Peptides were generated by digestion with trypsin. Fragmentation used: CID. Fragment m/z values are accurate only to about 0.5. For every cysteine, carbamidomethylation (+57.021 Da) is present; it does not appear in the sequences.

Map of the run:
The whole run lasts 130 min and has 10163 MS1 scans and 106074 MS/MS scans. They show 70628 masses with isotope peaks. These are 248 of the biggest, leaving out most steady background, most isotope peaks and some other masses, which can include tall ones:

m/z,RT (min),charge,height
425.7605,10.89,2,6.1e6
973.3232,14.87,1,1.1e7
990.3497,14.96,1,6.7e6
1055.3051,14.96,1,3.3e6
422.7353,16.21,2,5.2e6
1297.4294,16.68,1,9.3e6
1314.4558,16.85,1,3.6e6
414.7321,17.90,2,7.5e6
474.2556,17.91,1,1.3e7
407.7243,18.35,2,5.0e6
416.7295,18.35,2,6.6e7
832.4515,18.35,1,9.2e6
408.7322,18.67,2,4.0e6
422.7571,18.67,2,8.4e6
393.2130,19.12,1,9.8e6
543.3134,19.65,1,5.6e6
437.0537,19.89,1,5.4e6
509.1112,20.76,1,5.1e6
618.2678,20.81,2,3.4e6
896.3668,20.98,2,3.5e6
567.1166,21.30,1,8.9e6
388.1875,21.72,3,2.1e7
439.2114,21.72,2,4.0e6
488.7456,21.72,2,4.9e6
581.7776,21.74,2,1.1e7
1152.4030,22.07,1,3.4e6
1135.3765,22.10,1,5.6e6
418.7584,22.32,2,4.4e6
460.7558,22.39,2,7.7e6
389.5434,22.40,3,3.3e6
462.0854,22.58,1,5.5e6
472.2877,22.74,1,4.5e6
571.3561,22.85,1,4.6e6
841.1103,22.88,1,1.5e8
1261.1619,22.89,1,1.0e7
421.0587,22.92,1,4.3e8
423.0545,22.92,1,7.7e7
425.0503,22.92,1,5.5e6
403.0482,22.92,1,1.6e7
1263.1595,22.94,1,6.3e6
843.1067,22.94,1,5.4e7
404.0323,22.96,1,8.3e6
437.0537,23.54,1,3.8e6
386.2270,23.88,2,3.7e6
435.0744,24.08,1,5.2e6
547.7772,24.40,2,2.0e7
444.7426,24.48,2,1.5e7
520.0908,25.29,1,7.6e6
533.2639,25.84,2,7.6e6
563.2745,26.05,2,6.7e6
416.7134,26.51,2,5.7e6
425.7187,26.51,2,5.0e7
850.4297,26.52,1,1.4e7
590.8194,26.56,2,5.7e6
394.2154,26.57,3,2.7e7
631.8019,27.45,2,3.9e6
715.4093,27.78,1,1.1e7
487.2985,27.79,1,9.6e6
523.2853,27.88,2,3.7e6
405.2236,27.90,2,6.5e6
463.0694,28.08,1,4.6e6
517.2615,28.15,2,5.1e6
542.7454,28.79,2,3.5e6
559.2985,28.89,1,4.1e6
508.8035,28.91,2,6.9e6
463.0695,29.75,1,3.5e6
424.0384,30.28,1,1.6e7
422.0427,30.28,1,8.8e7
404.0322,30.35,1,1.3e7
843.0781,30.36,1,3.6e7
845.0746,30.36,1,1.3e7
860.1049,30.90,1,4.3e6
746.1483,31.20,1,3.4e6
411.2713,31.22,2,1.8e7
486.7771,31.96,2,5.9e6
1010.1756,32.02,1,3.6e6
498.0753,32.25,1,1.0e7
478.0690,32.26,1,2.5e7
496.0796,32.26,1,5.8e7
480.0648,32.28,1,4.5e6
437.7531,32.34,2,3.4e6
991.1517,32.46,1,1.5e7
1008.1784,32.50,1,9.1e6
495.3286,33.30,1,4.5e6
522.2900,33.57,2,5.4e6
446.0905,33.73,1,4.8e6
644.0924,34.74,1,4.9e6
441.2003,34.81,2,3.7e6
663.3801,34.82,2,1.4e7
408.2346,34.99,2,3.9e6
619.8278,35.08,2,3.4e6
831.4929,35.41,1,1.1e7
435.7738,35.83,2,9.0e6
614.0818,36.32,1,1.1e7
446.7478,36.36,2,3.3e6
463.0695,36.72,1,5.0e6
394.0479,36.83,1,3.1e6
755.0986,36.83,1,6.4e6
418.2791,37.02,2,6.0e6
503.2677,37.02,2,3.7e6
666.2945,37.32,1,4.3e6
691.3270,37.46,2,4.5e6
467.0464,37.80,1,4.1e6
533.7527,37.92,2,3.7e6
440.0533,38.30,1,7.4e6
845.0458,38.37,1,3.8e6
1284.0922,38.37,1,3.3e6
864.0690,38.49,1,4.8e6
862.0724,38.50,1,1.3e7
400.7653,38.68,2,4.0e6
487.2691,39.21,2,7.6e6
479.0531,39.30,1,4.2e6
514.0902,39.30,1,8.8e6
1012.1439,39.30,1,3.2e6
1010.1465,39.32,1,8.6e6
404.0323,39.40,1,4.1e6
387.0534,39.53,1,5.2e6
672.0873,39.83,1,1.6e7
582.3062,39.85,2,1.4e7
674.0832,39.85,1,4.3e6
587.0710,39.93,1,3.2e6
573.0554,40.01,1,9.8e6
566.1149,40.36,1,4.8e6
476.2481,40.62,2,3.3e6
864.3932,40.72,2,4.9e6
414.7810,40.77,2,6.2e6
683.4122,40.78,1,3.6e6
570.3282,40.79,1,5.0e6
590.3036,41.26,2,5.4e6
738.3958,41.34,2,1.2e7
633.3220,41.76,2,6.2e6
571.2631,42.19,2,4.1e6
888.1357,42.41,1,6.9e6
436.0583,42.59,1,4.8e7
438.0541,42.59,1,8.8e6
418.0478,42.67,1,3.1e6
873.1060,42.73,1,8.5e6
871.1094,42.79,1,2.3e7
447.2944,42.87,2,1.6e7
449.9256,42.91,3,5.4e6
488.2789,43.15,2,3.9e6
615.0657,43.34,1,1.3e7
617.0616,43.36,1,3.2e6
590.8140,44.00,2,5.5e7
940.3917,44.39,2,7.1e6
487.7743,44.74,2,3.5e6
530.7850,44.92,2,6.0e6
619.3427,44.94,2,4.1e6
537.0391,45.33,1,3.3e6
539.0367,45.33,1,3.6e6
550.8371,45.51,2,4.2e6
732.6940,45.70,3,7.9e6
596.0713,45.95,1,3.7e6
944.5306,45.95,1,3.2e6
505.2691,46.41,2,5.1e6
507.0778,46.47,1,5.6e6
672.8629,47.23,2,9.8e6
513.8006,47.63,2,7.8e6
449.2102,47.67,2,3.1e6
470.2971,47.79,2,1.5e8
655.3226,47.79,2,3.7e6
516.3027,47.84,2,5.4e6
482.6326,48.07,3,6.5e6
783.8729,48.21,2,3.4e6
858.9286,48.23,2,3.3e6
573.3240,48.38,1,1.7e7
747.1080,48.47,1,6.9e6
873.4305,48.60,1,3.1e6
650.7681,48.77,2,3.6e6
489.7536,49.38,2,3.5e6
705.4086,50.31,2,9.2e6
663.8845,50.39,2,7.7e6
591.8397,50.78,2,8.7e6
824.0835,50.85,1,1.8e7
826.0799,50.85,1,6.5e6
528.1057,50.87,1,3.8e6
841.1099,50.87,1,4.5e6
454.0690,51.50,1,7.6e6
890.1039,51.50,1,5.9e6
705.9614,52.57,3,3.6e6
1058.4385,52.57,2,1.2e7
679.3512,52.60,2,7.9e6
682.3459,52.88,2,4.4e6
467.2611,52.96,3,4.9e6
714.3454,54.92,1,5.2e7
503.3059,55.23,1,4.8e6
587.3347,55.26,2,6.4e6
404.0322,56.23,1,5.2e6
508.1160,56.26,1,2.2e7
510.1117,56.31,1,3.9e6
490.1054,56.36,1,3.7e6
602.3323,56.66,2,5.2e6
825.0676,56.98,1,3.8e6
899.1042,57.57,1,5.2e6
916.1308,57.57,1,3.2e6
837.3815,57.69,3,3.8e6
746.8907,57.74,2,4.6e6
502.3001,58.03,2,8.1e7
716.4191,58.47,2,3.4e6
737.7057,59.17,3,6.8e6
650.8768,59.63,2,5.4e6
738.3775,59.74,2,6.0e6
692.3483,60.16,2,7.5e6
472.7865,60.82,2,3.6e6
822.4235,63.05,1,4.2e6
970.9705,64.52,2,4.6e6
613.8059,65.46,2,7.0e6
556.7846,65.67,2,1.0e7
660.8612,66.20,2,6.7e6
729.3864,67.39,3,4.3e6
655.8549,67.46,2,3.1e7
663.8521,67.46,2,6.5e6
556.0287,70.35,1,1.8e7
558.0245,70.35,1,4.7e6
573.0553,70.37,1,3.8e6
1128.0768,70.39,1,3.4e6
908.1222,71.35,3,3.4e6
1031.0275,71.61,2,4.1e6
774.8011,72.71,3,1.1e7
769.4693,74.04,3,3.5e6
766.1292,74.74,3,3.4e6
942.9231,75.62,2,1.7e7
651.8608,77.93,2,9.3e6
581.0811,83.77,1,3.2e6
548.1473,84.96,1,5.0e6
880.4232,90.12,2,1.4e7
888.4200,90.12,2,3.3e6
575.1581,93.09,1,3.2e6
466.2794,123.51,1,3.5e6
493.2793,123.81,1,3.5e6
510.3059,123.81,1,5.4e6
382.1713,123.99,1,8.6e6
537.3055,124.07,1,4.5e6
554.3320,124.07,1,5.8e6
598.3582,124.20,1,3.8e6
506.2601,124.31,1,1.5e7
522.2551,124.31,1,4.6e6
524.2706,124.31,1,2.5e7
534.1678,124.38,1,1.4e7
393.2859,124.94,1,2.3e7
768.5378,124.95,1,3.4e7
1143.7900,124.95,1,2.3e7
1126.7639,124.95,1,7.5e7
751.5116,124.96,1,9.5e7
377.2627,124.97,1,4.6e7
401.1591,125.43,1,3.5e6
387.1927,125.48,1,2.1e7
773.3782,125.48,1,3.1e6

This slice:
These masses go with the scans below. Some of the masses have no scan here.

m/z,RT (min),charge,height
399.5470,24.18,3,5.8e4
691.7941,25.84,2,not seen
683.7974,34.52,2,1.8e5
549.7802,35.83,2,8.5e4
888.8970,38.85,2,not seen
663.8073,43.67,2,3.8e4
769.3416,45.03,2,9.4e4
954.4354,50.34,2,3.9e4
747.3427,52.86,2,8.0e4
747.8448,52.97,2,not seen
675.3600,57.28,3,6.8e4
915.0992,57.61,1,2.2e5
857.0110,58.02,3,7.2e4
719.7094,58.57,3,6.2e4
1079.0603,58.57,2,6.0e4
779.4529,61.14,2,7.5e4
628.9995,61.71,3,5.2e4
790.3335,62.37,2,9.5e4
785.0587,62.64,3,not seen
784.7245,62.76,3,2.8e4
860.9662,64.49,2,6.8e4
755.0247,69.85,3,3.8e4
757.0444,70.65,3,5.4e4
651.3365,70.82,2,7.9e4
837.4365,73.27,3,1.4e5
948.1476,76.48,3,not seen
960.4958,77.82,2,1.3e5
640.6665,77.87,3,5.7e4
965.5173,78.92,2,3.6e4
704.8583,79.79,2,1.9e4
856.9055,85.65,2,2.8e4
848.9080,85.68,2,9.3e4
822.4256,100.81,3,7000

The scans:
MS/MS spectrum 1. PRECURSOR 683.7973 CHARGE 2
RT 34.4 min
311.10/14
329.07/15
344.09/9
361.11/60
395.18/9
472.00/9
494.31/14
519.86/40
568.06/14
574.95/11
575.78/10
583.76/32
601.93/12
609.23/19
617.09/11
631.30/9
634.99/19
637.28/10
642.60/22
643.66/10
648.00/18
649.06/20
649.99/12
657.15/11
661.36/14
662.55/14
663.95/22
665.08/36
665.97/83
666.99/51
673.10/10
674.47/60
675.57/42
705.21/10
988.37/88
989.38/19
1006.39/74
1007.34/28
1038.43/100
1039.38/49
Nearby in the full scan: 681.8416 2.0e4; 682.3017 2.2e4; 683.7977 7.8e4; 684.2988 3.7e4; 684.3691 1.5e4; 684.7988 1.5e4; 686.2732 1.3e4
Top hit: EAQPPHMSQPNM (90%)
Annotated peaks: 311.10 [b3-H2O], 329.07 [b3], 344.09 [y3-NH3], 361.11 [y3], 519.86 [y9++], 583.76 [y10++], 674.47 [precursor-H2O++], 988.37 [b9-H2O], 1006.39 [b9], 1007.34 [b9 iso1], 1038.43 [y9], 1039.38 [y9 iso1]

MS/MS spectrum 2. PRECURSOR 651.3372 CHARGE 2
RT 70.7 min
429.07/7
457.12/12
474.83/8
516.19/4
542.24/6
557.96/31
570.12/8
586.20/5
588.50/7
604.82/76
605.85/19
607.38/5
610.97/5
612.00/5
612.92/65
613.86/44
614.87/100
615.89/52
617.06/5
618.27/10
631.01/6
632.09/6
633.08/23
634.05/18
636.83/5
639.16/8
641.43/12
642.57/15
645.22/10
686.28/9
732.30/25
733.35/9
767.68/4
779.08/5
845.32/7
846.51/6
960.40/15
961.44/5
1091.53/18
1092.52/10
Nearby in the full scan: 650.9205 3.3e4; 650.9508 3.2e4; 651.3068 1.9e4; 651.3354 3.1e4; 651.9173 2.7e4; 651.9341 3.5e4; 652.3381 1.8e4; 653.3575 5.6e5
Top hit: PLMDLSGWNIR (90%)
Annotated peaks: 429.07 [a4], 457.12 [b4], 542.24 [a5], 639.16 [b6-H2O], 642.57 [precursor-H2O++], 645.22 [y5], 686.28 [a7], 732.30 [y6], 733.35 [y6 iso1], 845.32 [y7], 960.40 [y8], 961.44 [y8 iso1], 1091.53 [y9], 1092.52 [y9 iso1]

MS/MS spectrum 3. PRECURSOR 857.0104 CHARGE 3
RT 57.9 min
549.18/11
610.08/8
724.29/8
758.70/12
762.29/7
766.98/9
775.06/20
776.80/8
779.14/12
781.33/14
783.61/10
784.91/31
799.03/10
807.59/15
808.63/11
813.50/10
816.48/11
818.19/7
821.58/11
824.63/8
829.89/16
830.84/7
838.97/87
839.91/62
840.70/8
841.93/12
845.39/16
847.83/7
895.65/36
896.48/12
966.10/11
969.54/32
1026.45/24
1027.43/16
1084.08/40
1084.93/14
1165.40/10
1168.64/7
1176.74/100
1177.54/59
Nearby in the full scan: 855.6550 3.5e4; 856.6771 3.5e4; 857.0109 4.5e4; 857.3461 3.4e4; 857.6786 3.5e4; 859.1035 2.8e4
Top hit: SEGQDDFLDDDFSKDEDDYANK as its M+1 isotope (90%)
Annotated peaks: 610.08 [y5 or b11-H2O++], 724.29 [y12++], 762.29 [b7-NH3], 779.14 [b7], 781.33 [y13++], 784.91 [y20+++], 829.89 [y14-H2O++], 838.97 [y14++], 895.65 [y15++], 1026.45 [y17++], 1084.08 [y18++], 1176.74 [y20++]

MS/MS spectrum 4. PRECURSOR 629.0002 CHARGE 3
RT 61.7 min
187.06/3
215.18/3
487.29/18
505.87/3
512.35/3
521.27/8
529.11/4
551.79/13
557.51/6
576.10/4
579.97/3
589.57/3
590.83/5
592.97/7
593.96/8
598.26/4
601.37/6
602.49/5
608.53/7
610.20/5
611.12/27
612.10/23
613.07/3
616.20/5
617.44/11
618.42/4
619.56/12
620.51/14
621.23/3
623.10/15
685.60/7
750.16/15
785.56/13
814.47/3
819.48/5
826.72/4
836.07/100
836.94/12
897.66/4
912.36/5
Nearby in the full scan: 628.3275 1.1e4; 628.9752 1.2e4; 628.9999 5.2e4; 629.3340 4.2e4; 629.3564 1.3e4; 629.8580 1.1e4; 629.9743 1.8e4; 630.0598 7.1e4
Top hit: TLTAEEMVLLSGAHTVGR (90%)
Annotated peaks: 187.06 [a2], 215.18 [b2], 505.87 [y10++], 551.79 [b10++ or y16-H2O+++], 617.44 [a6], 685.60 [y13++], 750.16 [y14++], 785.56 [y15++], 836.07 [y16++], 897.66 [y9]

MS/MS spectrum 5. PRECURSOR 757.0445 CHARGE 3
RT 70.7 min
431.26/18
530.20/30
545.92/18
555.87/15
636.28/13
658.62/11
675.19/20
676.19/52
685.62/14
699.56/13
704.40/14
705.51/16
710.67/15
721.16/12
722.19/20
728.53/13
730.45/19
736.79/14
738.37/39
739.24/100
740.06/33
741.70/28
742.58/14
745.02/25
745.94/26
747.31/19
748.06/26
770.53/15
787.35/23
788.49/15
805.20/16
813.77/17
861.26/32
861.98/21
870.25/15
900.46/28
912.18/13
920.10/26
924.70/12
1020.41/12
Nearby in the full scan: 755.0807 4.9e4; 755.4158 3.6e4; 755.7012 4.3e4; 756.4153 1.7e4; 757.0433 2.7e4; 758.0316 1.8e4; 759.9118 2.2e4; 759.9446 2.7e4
Top hit: NYANNVSEYNTVIGSLVQQR (90%)
Annotated peaks: 431.26 [y3], 530.20 [y4], 676.19 [b6 or b12-H2O++], 730.45 [y6], 741.70 [b13++], 770.53 [b14++], 787.35 [y7], 788.49 [y7 iso1], 813.77 [b15++], 861.26 [b16-H2O++], 900.46 [y8], 920.10 [b17++]

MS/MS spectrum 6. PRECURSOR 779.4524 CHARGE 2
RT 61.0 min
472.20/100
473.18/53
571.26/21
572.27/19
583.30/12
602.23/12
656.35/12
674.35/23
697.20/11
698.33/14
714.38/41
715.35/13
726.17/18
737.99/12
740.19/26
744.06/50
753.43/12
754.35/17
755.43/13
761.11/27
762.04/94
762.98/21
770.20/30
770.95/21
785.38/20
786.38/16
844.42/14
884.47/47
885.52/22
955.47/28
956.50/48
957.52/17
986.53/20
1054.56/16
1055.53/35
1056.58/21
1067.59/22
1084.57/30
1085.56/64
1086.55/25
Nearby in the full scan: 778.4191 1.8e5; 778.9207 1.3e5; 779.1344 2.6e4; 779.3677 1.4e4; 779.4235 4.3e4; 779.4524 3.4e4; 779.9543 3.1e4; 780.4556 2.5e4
Top hit: FLVQSVVAPSGINVK (90%)
Annotated peaks: 656.35 [b6-H2O], 674.35 [b6], 714.38 [y7], 715.35 [y7 iso1], 785.38 [y8], 844.42 [b8], 884.47 [y9], 885.52 [y9 iso1], 1067.59 [b11-H2O], 1085.56 [b11], 1086.55 [b11 iso1]

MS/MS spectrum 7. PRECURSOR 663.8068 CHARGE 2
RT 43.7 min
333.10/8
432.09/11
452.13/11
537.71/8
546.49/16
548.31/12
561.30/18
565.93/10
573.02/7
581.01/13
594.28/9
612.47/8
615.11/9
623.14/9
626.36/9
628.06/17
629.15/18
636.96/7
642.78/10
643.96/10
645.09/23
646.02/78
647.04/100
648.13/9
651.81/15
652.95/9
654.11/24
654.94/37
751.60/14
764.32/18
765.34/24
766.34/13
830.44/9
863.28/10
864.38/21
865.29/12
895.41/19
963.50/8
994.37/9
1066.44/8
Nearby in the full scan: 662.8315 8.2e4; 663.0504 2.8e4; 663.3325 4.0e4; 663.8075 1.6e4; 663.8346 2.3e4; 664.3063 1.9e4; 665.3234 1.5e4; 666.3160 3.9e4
Top hit: NFAVDDAAANYR (90%)
Annotated peaks: 333.10 [b3], 432.09 [b4], 452.13 [y3], 594.28 [y5], 645.09 [b6-NH3], 654.94 [precursor-H2O++], 895.41 [y8], 994.37 [y9]

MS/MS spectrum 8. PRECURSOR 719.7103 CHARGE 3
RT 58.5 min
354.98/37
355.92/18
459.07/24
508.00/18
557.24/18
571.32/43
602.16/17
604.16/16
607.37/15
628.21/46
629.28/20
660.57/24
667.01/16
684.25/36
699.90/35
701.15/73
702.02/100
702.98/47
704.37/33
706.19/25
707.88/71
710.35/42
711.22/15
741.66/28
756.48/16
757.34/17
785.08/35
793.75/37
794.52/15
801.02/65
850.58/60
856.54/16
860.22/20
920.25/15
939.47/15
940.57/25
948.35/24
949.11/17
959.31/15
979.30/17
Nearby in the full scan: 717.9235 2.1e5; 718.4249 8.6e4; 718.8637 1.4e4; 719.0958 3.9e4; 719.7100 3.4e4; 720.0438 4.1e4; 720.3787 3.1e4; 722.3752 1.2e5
Top hit: ASSLVVNTGTANDADLGPVISR (90%)
Annotated peaks: 557.24 [b6], 571.32 [y5], 628.21 [y6], 629.28 [y6 iso1], 699.90 [b15-H2O++], 741.66 [y7], 756.48 [b16-H2O++], 785.08 [b17-H2O++], 793.75 [b17++], 801.02 [y16++], 850.58 [y17++], 856.54 [y8], 939.47 [b20-H2O++]

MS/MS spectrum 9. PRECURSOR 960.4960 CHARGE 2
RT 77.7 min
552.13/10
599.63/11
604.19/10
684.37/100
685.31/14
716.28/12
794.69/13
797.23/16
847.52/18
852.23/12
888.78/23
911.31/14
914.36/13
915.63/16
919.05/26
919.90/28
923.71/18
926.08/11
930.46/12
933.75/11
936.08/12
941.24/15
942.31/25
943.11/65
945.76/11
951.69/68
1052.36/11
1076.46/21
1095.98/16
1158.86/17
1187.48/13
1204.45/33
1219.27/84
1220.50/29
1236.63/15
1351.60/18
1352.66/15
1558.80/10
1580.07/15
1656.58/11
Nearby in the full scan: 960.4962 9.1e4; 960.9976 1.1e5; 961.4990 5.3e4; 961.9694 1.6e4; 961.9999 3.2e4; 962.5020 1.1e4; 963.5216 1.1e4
Top hit: QVLDLFQDNYPELVAR (90%)
Annotated peaks: 552.13 [b5-NH3], 684.37 [y6], 685.31 [y6 iso1], 716.28 [b6], 847.52 [y7], 942.31 [b8-NH3], 951.69 [precursor-H2O++], 1076.46 [y9], 1187.48 [y10-NH3], 1204.45 [y10], 1236.63 [b10], 1351.60 [y11], 1352.66 [y11 iso1], 1558.80 [b13-NH3]

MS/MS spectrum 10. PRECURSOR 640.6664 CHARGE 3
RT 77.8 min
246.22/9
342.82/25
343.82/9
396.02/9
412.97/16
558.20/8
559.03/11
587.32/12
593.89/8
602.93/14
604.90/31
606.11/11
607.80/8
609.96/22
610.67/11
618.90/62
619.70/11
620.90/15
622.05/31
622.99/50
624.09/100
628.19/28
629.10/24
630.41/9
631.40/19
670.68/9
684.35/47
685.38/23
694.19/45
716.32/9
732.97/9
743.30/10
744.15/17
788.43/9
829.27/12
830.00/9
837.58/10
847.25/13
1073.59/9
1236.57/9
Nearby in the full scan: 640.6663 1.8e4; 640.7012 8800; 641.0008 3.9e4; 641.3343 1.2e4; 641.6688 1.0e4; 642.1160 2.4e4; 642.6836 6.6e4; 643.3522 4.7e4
The same neutral mass as scan 9, at another charge and at about the same time. The peaks in common include scan 9's b6, b10 and y6.
Top hit: QVLDLFQDNYPELVAR (90%)
Annotated peaks: 246.22 [y2], 342.82 [y6++], 587.32 [y5], 593.89 [y10-H2O++], 602.93 [y10++], 609.96 [b10-H2O++], 618.90 [b10++], 684.35 [y6], 685.38 [y6 iso1], 716.32 [b6], 732.97 [y12++], 788.43 [b13++], 847.25 [y7 or y14++], 1073.59 [b9], 1236.57 [b10]

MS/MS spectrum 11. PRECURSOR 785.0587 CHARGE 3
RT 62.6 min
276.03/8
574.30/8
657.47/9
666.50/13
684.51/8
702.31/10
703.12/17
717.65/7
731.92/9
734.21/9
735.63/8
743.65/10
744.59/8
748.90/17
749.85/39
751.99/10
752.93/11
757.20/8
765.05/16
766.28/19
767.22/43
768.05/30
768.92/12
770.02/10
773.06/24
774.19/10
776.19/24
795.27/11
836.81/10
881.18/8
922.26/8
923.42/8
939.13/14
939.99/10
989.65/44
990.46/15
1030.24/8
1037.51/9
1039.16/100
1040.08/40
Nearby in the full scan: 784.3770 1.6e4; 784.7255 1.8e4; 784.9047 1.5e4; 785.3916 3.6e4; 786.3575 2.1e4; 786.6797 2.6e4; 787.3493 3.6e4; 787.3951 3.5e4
Top hit: FQVTGFSVGGHVVDGYGAGIEGAK as its M+1 isotope (99%)
Annotated peaks: 276.03 [b2], 574.30 [y6], 684.51 [y8-H2O], 702.31 [y8], 767.22 [b7], 836.81 [y18++], 881.18 [b18-H2O++], 922.26 [y10], 923.42 [b9], 939.13 [y20++], 989.65 [y21++], 1037.51 [y11], 1039.16 [y22++]

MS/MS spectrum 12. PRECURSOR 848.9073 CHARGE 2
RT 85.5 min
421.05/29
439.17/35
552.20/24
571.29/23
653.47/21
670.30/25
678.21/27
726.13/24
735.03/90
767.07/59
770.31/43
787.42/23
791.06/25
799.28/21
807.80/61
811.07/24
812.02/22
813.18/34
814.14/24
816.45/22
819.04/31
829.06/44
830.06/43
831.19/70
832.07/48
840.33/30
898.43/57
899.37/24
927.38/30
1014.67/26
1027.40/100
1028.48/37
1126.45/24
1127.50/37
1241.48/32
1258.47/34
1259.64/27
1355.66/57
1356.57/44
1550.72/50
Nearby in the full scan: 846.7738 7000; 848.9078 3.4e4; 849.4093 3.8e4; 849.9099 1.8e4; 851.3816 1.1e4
Top hit: DLLNDVEQSMIEYK (99%)
Annotated peaks: 439.17 [y3], 552.20 [y4], 571.29 [b5], 670.30 [b6], 678.21 [y11++], 735.03 [y12++], 770.31 [y6], 799.28 [b7], 840.33 [precursor-H2O++], 898.43 [y7], 899.37 [y7 iso1], 927.38 [b8], 1027.40 [y8], 1028.48 [y8 iso1], 1126.45 [y9], 1241.48 [y10], 1258.47 [b11], 1259.64 [b11 iso1], 1355.66 [y11], 1356.57 [y11 iso1], 1550.72 [b13]

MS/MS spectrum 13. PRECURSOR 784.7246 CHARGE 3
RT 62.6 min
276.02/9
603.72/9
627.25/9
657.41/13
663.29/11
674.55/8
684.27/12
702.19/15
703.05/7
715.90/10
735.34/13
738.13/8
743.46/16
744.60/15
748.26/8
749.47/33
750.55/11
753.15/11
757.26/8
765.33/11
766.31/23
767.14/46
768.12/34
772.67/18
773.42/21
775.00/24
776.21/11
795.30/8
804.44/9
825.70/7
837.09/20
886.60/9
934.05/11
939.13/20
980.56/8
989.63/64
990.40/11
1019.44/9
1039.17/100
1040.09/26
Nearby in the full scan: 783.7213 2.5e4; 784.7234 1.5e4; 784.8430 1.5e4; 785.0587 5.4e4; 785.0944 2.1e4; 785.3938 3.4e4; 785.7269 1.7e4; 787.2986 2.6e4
Top hit: FQVTGFSVGGHVVDGYGAGIEGAK (90%)
Annotated peaks: 276.02 [b2], 627.25 [y7-H2O], 663.29 [b6-NH3], 702.19 [y8], 703.05 [y8 iso1], 749.47 [b7-H2O], 750.55 [b7-H2O iso1], 767.14 [b7], 825.70 [b16++], 837.09 [y18++], 939.13 [y20++], 980.56 [b10], 989.63 [y21++], 1019.44 [y11-H2O], 1039.17 [y22++]

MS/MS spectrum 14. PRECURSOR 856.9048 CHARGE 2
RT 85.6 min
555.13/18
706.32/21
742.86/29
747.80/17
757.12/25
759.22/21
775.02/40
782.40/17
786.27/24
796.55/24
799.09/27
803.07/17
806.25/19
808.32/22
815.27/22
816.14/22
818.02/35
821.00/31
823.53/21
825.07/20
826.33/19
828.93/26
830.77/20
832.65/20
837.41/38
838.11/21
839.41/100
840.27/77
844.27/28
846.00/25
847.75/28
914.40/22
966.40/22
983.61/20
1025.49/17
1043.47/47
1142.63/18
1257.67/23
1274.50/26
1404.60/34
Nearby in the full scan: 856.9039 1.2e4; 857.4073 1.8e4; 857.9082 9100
Against scan 12, the neutral mass is about 16.00 Da heavier. Shifted by that mass: scan 12's b11 to 1274.50, y6 to 786.27, y7 to 914.40, y8 to 1043.47, y9 to 1142.63.
Top hit: DLLNDVEQSM(+15.99)IEYK (99%)
Annotated peaks: 742.86 [y12++], 782.40 [b7-NH3], 786.27 [y6], 847.75 [precursor-H2O++], 914.40 [y7], 1025.49 [y8-H2O], 1043.47 [y8], 1142.63 [y9], 1274.50 [b11]

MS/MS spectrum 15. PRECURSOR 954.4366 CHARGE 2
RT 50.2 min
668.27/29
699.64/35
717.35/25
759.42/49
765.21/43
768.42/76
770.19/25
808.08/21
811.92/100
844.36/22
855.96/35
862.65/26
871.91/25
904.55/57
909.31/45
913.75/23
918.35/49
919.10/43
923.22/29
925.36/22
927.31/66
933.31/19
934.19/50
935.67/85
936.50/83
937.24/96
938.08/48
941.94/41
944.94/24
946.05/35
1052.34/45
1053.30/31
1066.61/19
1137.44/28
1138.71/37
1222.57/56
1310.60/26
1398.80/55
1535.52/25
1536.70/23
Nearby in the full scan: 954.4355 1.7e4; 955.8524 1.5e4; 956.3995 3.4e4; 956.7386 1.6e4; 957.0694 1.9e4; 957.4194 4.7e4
Top hit: LATSPTDGLDTAEDSMQR (90%)
Annotated peaks: 668.27 [b7-H2O], 765.21 [y6], 768.42 [y14++], 811.92 [y15++], 862.65 [y16++], 937.24 [y8], 938.08 [y8 iso1], 1052.34 [y9], 1053.30 [y9 iso1], 1222.57 [y11], 1535.52 [y14], 1536.70 [y14 iso1]

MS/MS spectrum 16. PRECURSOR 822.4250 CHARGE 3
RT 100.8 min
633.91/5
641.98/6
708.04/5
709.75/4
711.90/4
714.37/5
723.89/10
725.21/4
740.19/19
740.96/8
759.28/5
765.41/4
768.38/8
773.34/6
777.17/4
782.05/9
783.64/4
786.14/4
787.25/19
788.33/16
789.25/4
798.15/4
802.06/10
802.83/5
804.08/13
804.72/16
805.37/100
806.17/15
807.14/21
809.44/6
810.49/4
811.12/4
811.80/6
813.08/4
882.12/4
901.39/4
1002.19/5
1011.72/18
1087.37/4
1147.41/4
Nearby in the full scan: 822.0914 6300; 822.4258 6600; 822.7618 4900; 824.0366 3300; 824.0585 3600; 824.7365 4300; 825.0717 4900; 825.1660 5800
Top hit: DLSQPIDVPVLDATVAAFYGTGSK as its M+1 isotope (35%)
Annotated peaks: 723.89 [b14-H2O++], 759.28 [y7], 901.39 [y9]

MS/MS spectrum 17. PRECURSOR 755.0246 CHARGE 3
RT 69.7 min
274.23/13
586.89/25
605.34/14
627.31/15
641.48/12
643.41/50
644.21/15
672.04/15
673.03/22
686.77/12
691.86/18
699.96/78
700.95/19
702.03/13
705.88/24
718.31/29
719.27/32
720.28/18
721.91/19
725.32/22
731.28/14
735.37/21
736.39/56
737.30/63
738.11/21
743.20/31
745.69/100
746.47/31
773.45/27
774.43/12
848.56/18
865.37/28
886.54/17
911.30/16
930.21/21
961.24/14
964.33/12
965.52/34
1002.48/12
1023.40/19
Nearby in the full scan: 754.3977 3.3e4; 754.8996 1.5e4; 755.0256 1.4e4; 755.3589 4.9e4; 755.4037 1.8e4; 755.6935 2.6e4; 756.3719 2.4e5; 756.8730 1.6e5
Top hit: SEKEVQEAEAAILEPAYADEA (90%)
Annotated peaks: 586.89 [b11++], 643.41 [b12++], 699.96 [b13++], 718.31 [y7-H2O], 736.39 [y7], 848.56 [b16++], 865.37 [y8], 930.21 [b17++], 965.52 [b18++], 1002.48 [a9], 1023.40 [b19++]

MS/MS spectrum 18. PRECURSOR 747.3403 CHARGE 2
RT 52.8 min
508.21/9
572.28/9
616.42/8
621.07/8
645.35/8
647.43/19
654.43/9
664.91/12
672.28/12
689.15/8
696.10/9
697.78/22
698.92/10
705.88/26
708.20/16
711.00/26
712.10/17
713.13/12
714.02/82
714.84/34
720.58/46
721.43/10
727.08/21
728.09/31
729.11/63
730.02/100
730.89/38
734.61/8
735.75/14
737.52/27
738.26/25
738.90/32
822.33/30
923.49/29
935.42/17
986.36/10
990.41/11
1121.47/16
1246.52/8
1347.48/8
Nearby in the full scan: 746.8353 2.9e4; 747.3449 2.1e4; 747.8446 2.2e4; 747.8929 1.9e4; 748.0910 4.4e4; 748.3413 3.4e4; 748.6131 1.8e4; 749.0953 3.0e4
Top hit: VSDAGELNSLMDDK (99%)
Annotated peaks: 508.21 [y4], 621.07 [y5], 645.35 [y12-H2O++], 654.43 [y12++], 672.28 [b7], 697.78 [y13++], 708.20 [y6], 738.26 [precursor-H2O++], 822.33 [y7], 935.42 [y8], 986.36 [b10], 1121.47 [y10], 1347.48 [b13]

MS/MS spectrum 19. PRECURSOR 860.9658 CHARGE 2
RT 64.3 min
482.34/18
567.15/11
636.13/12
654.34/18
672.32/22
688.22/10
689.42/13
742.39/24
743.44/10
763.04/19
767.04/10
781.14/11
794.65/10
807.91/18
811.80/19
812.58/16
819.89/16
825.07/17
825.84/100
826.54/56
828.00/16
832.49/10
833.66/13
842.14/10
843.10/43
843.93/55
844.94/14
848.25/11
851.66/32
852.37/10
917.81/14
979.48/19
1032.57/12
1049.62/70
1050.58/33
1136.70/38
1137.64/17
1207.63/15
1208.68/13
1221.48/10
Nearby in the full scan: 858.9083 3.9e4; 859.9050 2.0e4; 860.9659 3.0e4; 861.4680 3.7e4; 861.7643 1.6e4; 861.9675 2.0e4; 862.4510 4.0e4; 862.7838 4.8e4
Top hit: SPESLASPPLPYPPLR (90%)
Annotated peaks: 482.34 [y4], 654.34 [b7-H2O], 672.32 [b7], 742.39 [y6], 743.44 [y6 iso1], 851.66 [precursor-H2O++], 979.48 [b10], 1032.57 [y9-NH3], 1049.62 [y9], 1050.58 [y9 iso1], 1136.70 [y10], 1137.64 [y10 iso1], 1207.63 [y11], 1208.68 [y11 iso1]

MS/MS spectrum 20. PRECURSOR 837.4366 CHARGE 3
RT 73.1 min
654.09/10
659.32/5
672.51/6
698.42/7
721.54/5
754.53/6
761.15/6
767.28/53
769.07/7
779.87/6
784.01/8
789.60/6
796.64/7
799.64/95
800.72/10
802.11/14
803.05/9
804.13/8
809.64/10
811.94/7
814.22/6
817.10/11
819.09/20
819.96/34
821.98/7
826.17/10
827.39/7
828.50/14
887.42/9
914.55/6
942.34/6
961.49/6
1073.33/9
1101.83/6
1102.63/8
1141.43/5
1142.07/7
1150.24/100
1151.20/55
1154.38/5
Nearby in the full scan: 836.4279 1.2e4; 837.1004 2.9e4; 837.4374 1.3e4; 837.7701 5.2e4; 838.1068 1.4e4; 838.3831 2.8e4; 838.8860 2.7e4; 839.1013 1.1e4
Top hit: LPPGPSGAPIVGNWLQVGDDLNHR as its M+1 isotope (65%)
Annotated peaks: 654.09 [y5], 767.28 [y22+++], 769.07 [y6], 784.01 [b16-H2O++], 799.64 [y23+++], 811.94 [y14++], 826.17 [y7], 887.42 [b10], 1073.33 [y20++], 1150.24 [y22++]

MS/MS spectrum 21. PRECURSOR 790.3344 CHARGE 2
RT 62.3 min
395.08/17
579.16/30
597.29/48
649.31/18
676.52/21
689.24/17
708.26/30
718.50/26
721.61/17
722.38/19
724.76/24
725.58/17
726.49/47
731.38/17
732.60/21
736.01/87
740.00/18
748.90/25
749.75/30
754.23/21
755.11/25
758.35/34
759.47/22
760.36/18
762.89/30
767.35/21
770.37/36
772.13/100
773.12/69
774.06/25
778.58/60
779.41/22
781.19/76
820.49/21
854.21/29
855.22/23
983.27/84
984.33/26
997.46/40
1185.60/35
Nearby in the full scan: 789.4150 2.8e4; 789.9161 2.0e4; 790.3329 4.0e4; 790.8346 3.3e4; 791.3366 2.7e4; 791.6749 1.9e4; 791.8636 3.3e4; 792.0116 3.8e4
Top hit: TDGPLLEECGLDCT (90%)
Annotated peaks: 395.08 [y3], 579.16 [b6-H2O], 597.29 [b6], 726.49 [b7], 781.19 [precursor-H2O++], 854.21 [y7], 983.27 [y8], 984.33 [y8 iso1], 997.46 [b9-H2O], 1185.60 [b11]

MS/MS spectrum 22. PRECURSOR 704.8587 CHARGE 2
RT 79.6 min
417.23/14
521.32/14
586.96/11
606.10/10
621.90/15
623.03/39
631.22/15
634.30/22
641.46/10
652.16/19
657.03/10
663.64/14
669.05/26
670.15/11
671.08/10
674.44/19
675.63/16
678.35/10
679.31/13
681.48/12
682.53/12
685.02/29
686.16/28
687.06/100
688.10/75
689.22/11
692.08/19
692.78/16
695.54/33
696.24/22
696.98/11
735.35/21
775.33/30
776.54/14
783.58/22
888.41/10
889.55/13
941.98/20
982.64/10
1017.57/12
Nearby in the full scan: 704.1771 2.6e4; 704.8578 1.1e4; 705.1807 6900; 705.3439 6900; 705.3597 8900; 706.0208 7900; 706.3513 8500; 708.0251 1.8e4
Top hit: DYLEITWAELR (99%)
Annotated peaks: 417.23 [y3], 521.32 [b4], 634.30 [b5], 674.44 [y5], 695.54 [precursor-H2O++], 735.35 [b6], 775.33 [y6], 888.41 [y7], 1017.57 [y8]

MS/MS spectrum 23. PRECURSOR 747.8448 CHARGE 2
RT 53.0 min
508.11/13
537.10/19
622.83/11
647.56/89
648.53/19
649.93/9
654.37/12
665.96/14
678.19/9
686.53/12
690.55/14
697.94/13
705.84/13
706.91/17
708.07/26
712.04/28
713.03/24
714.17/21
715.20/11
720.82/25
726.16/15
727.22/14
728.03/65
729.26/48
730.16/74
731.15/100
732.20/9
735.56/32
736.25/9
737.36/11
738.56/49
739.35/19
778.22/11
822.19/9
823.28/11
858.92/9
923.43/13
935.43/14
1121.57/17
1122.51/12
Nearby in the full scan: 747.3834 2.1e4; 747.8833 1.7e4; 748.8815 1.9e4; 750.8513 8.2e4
Top hit: VSDAGELNSLMDDK as its M+1 isotope (90%)
Annotated peaks: 508.11 [y4], 654.37 [y12++ or b7-H2O], 697.94 [y13++], 708.07 [y6], 738.56 [precursor-H2O++], 822.19 [y7], 935.43 [y8], 1121.57 [y10], 1122.51 [y10 iso1]

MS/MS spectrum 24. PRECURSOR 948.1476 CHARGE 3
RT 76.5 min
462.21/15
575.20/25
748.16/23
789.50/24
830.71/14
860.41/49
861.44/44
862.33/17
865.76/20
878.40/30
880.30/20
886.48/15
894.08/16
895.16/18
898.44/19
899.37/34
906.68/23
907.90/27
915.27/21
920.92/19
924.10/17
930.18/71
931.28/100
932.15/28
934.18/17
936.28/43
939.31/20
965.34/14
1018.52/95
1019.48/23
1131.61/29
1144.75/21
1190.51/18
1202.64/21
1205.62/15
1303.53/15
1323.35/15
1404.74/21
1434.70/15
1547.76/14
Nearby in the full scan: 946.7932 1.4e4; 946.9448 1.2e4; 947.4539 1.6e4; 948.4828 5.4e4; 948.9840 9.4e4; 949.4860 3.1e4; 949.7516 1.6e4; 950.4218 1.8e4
Top hit: VPSDGVVNYVAGDMFHTVPPAQAVMLK (60%)
Annotated peaks: 886.48 [b17-H2O++], 915.27 [y26+++], 931.28 [b9], 932.15 [b9 iso1], 1144.75 [y21++], 1404.74 [b14]

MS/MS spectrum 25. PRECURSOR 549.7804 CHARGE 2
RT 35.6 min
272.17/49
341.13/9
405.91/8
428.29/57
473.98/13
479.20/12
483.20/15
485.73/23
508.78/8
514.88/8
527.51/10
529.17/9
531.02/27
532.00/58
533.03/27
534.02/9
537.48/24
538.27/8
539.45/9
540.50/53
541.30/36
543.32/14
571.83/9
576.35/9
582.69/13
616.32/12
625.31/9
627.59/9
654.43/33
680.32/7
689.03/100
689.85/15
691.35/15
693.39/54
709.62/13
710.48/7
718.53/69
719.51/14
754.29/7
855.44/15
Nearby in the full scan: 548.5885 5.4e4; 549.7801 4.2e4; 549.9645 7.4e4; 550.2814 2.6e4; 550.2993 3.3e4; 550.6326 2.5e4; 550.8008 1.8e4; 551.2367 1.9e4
Top hit: GADPAAAAEGLR (99%)
Annotated peaks: 341.13 [b4], 428.29 [y9++], 483.20 [b6], 485.73 [y10++], 540.50 [precursor-H2O++], 616.32 [y6], 625.31 [b8], 754.29 [b9], 855.44 [y9]

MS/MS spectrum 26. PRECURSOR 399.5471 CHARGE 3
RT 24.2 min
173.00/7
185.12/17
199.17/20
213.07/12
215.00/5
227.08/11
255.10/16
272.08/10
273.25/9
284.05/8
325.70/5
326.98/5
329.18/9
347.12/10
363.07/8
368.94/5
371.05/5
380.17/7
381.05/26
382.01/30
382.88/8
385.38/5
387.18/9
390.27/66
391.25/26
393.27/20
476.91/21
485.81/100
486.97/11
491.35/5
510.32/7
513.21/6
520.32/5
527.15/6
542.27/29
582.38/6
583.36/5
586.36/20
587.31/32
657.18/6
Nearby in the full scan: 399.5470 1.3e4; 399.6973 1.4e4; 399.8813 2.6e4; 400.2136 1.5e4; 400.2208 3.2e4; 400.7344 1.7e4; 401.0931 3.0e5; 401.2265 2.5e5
Top hit: LLESVAADNHK (95%)
Annotated peaks: 199.17 [a2], 227.08 [b2], 272.08 [b5++], 380.17 [y3-H2O], 381.05 [y3-NH3], 485.81 [y9++], 513.21 [y4], 542.27 [b5 or y10++]

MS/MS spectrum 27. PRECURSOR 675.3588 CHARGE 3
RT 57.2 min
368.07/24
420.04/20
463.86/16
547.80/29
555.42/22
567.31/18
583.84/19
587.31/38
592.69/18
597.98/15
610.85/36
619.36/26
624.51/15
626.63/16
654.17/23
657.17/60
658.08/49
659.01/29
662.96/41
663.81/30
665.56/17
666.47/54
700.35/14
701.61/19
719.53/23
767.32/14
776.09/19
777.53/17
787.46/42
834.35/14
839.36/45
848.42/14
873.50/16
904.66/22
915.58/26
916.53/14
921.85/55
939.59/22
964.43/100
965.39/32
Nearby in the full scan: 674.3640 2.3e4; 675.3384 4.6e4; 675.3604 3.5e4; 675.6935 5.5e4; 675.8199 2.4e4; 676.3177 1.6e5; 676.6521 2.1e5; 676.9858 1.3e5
Top hit: SELTHQGLNEGASLIEVVK (99%)
Annotated peaks: 555.42 [b10++], 583.84 [b11++], 587.31 [y5], 619.36 [b12++], 662.96 [b13++], 700.35 [y6], 719.53 [b14++], 776.09 [b15++], 787.46 [y7], 848.42 [b8-H2O or y16++], 904.66 [y17++], 915.58 [y9], 916.53 [y9 iso1], 939.59 [b18++]

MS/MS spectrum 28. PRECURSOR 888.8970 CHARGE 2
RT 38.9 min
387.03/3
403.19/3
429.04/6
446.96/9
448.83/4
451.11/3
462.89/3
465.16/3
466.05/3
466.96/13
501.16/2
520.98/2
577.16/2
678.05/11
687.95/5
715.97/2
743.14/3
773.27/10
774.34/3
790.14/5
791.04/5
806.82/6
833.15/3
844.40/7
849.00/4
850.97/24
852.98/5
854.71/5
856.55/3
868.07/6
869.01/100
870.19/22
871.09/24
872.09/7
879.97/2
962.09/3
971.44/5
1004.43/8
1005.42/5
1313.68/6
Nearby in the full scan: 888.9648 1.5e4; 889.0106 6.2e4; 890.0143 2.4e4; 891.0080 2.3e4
Top hit: DVSRDEAPTGATIESGGD (90%)
Annotated peaks: 577.16 [y6], 678.05 [y7], 773.27 [b7], 774.34 [b7 iso1], 879.97 [precursor-H2O++], 971.44 [b9], 1004.43 [y11], 1005.42 [y11 iso1], 1313.68 [b13]

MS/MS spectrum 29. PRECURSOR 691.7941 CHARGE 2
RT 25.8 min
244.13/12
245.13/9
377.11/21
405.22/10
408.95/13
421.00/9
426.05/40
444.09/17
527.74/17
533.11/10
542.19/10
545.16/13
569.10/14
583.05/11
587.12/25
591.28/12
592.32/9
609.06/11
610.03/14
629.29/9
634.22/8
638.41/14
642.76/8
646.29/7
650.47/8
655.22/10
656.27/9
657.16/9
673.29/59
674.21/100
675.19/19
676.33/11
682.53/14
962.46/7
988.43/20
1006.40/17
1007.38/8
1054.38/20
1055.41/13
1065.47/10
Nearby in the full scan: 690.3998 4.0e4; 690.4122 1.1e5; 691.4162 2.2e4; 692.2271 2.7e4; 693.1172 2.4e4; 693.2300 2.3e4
Against scan 1, this peptide measures about 15.99 Da heavier. Recurring here: that scan's b9. Shifted by that mass, divided by the ion's charge: that scan's y3 to 377.11, y9 to 1054.38, y9++ to 527.74.
Top hit: EAQPPHMSQPNM(+15.99) (98%)
Annotated peaks: 377.11 [y3], 408.95 [b4-NH3], 426.05 [b4], 527.74 [y9++], 988.43 [b9-H2O], 1006.40 [b9], 1007.38 [b9 iso1], 1054.38 [y9], 1055.41 [y9 iso1]

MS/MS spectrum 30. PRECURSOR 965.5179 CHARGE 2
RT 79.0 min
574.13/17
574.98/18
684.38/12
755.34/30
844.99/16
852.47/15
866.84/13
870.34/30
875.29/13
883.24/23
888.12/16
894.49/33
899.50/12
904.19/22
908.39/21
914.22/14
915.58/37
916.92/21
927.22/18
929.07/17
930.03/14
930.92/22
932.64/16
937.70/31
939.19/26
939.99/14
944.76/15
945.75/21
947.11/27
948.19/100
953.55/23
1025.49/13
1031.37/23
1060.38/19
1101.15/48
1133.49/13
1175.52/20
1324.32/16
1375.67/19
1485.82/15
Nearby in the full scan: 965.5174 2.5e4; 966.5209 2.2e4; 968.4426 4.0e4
Top hit: GSLIAIFDSGVDPAAAGLQK (90%)
Annotated peaks: 684.38 [b7-H2O], 755.34 [y8], 870.34 [y9], 904.19 [b9], 1060.38 [b11], 1175.52 [b12], 1375.67 [y14], 1485.82 [b16]

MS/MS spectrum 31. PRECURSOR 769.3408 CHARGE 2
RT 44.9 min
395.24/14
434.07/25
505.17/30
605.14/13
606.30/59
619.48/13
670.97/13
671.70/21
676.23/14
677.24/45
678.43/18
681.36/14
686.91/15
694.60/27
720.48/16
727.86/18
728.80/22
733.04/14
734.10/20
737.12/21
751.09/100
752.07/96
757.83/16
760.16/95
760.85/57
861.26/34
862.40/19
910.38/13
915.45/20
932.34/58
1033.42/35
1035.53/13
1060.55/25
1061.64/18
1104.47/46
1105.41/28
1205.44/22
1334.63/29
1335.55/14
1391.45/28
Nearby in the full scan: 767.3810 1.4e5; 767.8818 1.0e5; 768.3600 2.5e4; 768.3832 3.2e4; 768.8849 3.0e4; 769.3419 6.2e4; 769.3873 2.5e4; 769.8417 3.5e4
Top hit: IFGDQDNAATATEGQ (99%)
Annotated peaks: 434.07 [y4], 505.17 [y5], 606.30 [y6], 676.23 [b6], 677.24 [y7], 678.43 [y7 iso1], 760.16 [precursor-H2O++], 861.26 [b8], 932.34 [b9], 1033.42 [b10], 1104.47 [b11], 1105.41 [y11], 1205.44 [b12], 1334.63 [b13], 1335.55 [b13 iso1], 1391.45 [b14]

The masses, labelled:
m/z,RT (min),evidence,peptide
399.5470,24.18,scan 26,LLESVAADNHK
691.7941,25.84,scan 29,EAQPPHMSQPNM(+15.99)
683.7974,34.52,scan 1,EAQPPHMSQPNM
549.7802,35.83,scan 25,GADPAAAAEGLR
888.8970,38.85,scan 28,DVSRDEAPTGATIESGGD
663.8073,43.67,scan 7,NFAVDDAAANYR
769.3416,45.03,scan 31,IFGDQDNAATATEGQ
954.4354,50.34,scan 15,LATSPTDGLDTAEDSMQR
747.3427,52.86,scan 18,VSDAGELNSLMDDK
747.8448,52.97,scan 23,VSDAGELNSLMDDK as its M+1 isotope
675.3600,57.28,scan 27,SELTHQGLNEGASLIEVVK
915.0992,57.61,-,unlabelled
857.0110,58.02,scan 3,SEGQDDFLDDDFSKDEDDYANK as its M+1 isotope
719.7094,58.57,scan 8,ASSLVVNTGTANDADLGPVISR
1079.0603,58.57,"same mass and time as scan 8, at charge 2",ASSLVVNTGTANDADLGPVISR
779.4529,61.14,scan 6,FLVQSVVAPSGINVK
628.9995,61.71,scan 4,TLTAEEMVLLSGAHTVGR
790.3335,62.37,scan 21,TDGPLLEECGLDCT
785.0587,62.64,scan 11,FQVTGFSVGGHVVDGYGAGIEGAK as its M+1 isotope
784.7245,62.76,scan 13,FQVTGFSVGGHVVDGYGAGIEGAK
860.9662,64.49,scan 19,SPESLASPPLPYPPLR
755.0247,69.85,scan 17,SEKEVQEAEAAILEPAYADEA
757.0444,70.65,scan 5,NYANNVSEYNTVIGSLVQQR
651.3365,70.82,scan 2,PLMDLSGWNIR
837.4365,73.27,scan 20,LPPGPSGAPIVGNWLQVGDDLNHR as its M+1 isotope (uncertain)
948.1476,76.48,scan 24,VPSDGVVNYVAGDMFHTVPPAQAVMLK (uncertain)
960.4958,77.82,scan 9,QVLDLFQDNYPELVAR
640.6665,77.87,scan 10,QVLDLFQDNYPELVAR
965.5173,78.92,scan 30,GSLIAIFDSGVDPAAAGLQK
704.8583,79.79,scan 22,DYLEITWAELR
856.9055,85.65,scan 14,DLLNDVEQSM(+15.99)IEYK
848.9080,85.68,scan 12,DLLNDVEQSMIEYK
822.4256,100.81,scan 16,DLSQPIDVPVLDATVAAFYGTGSK as its M+1 isotope (only a guess)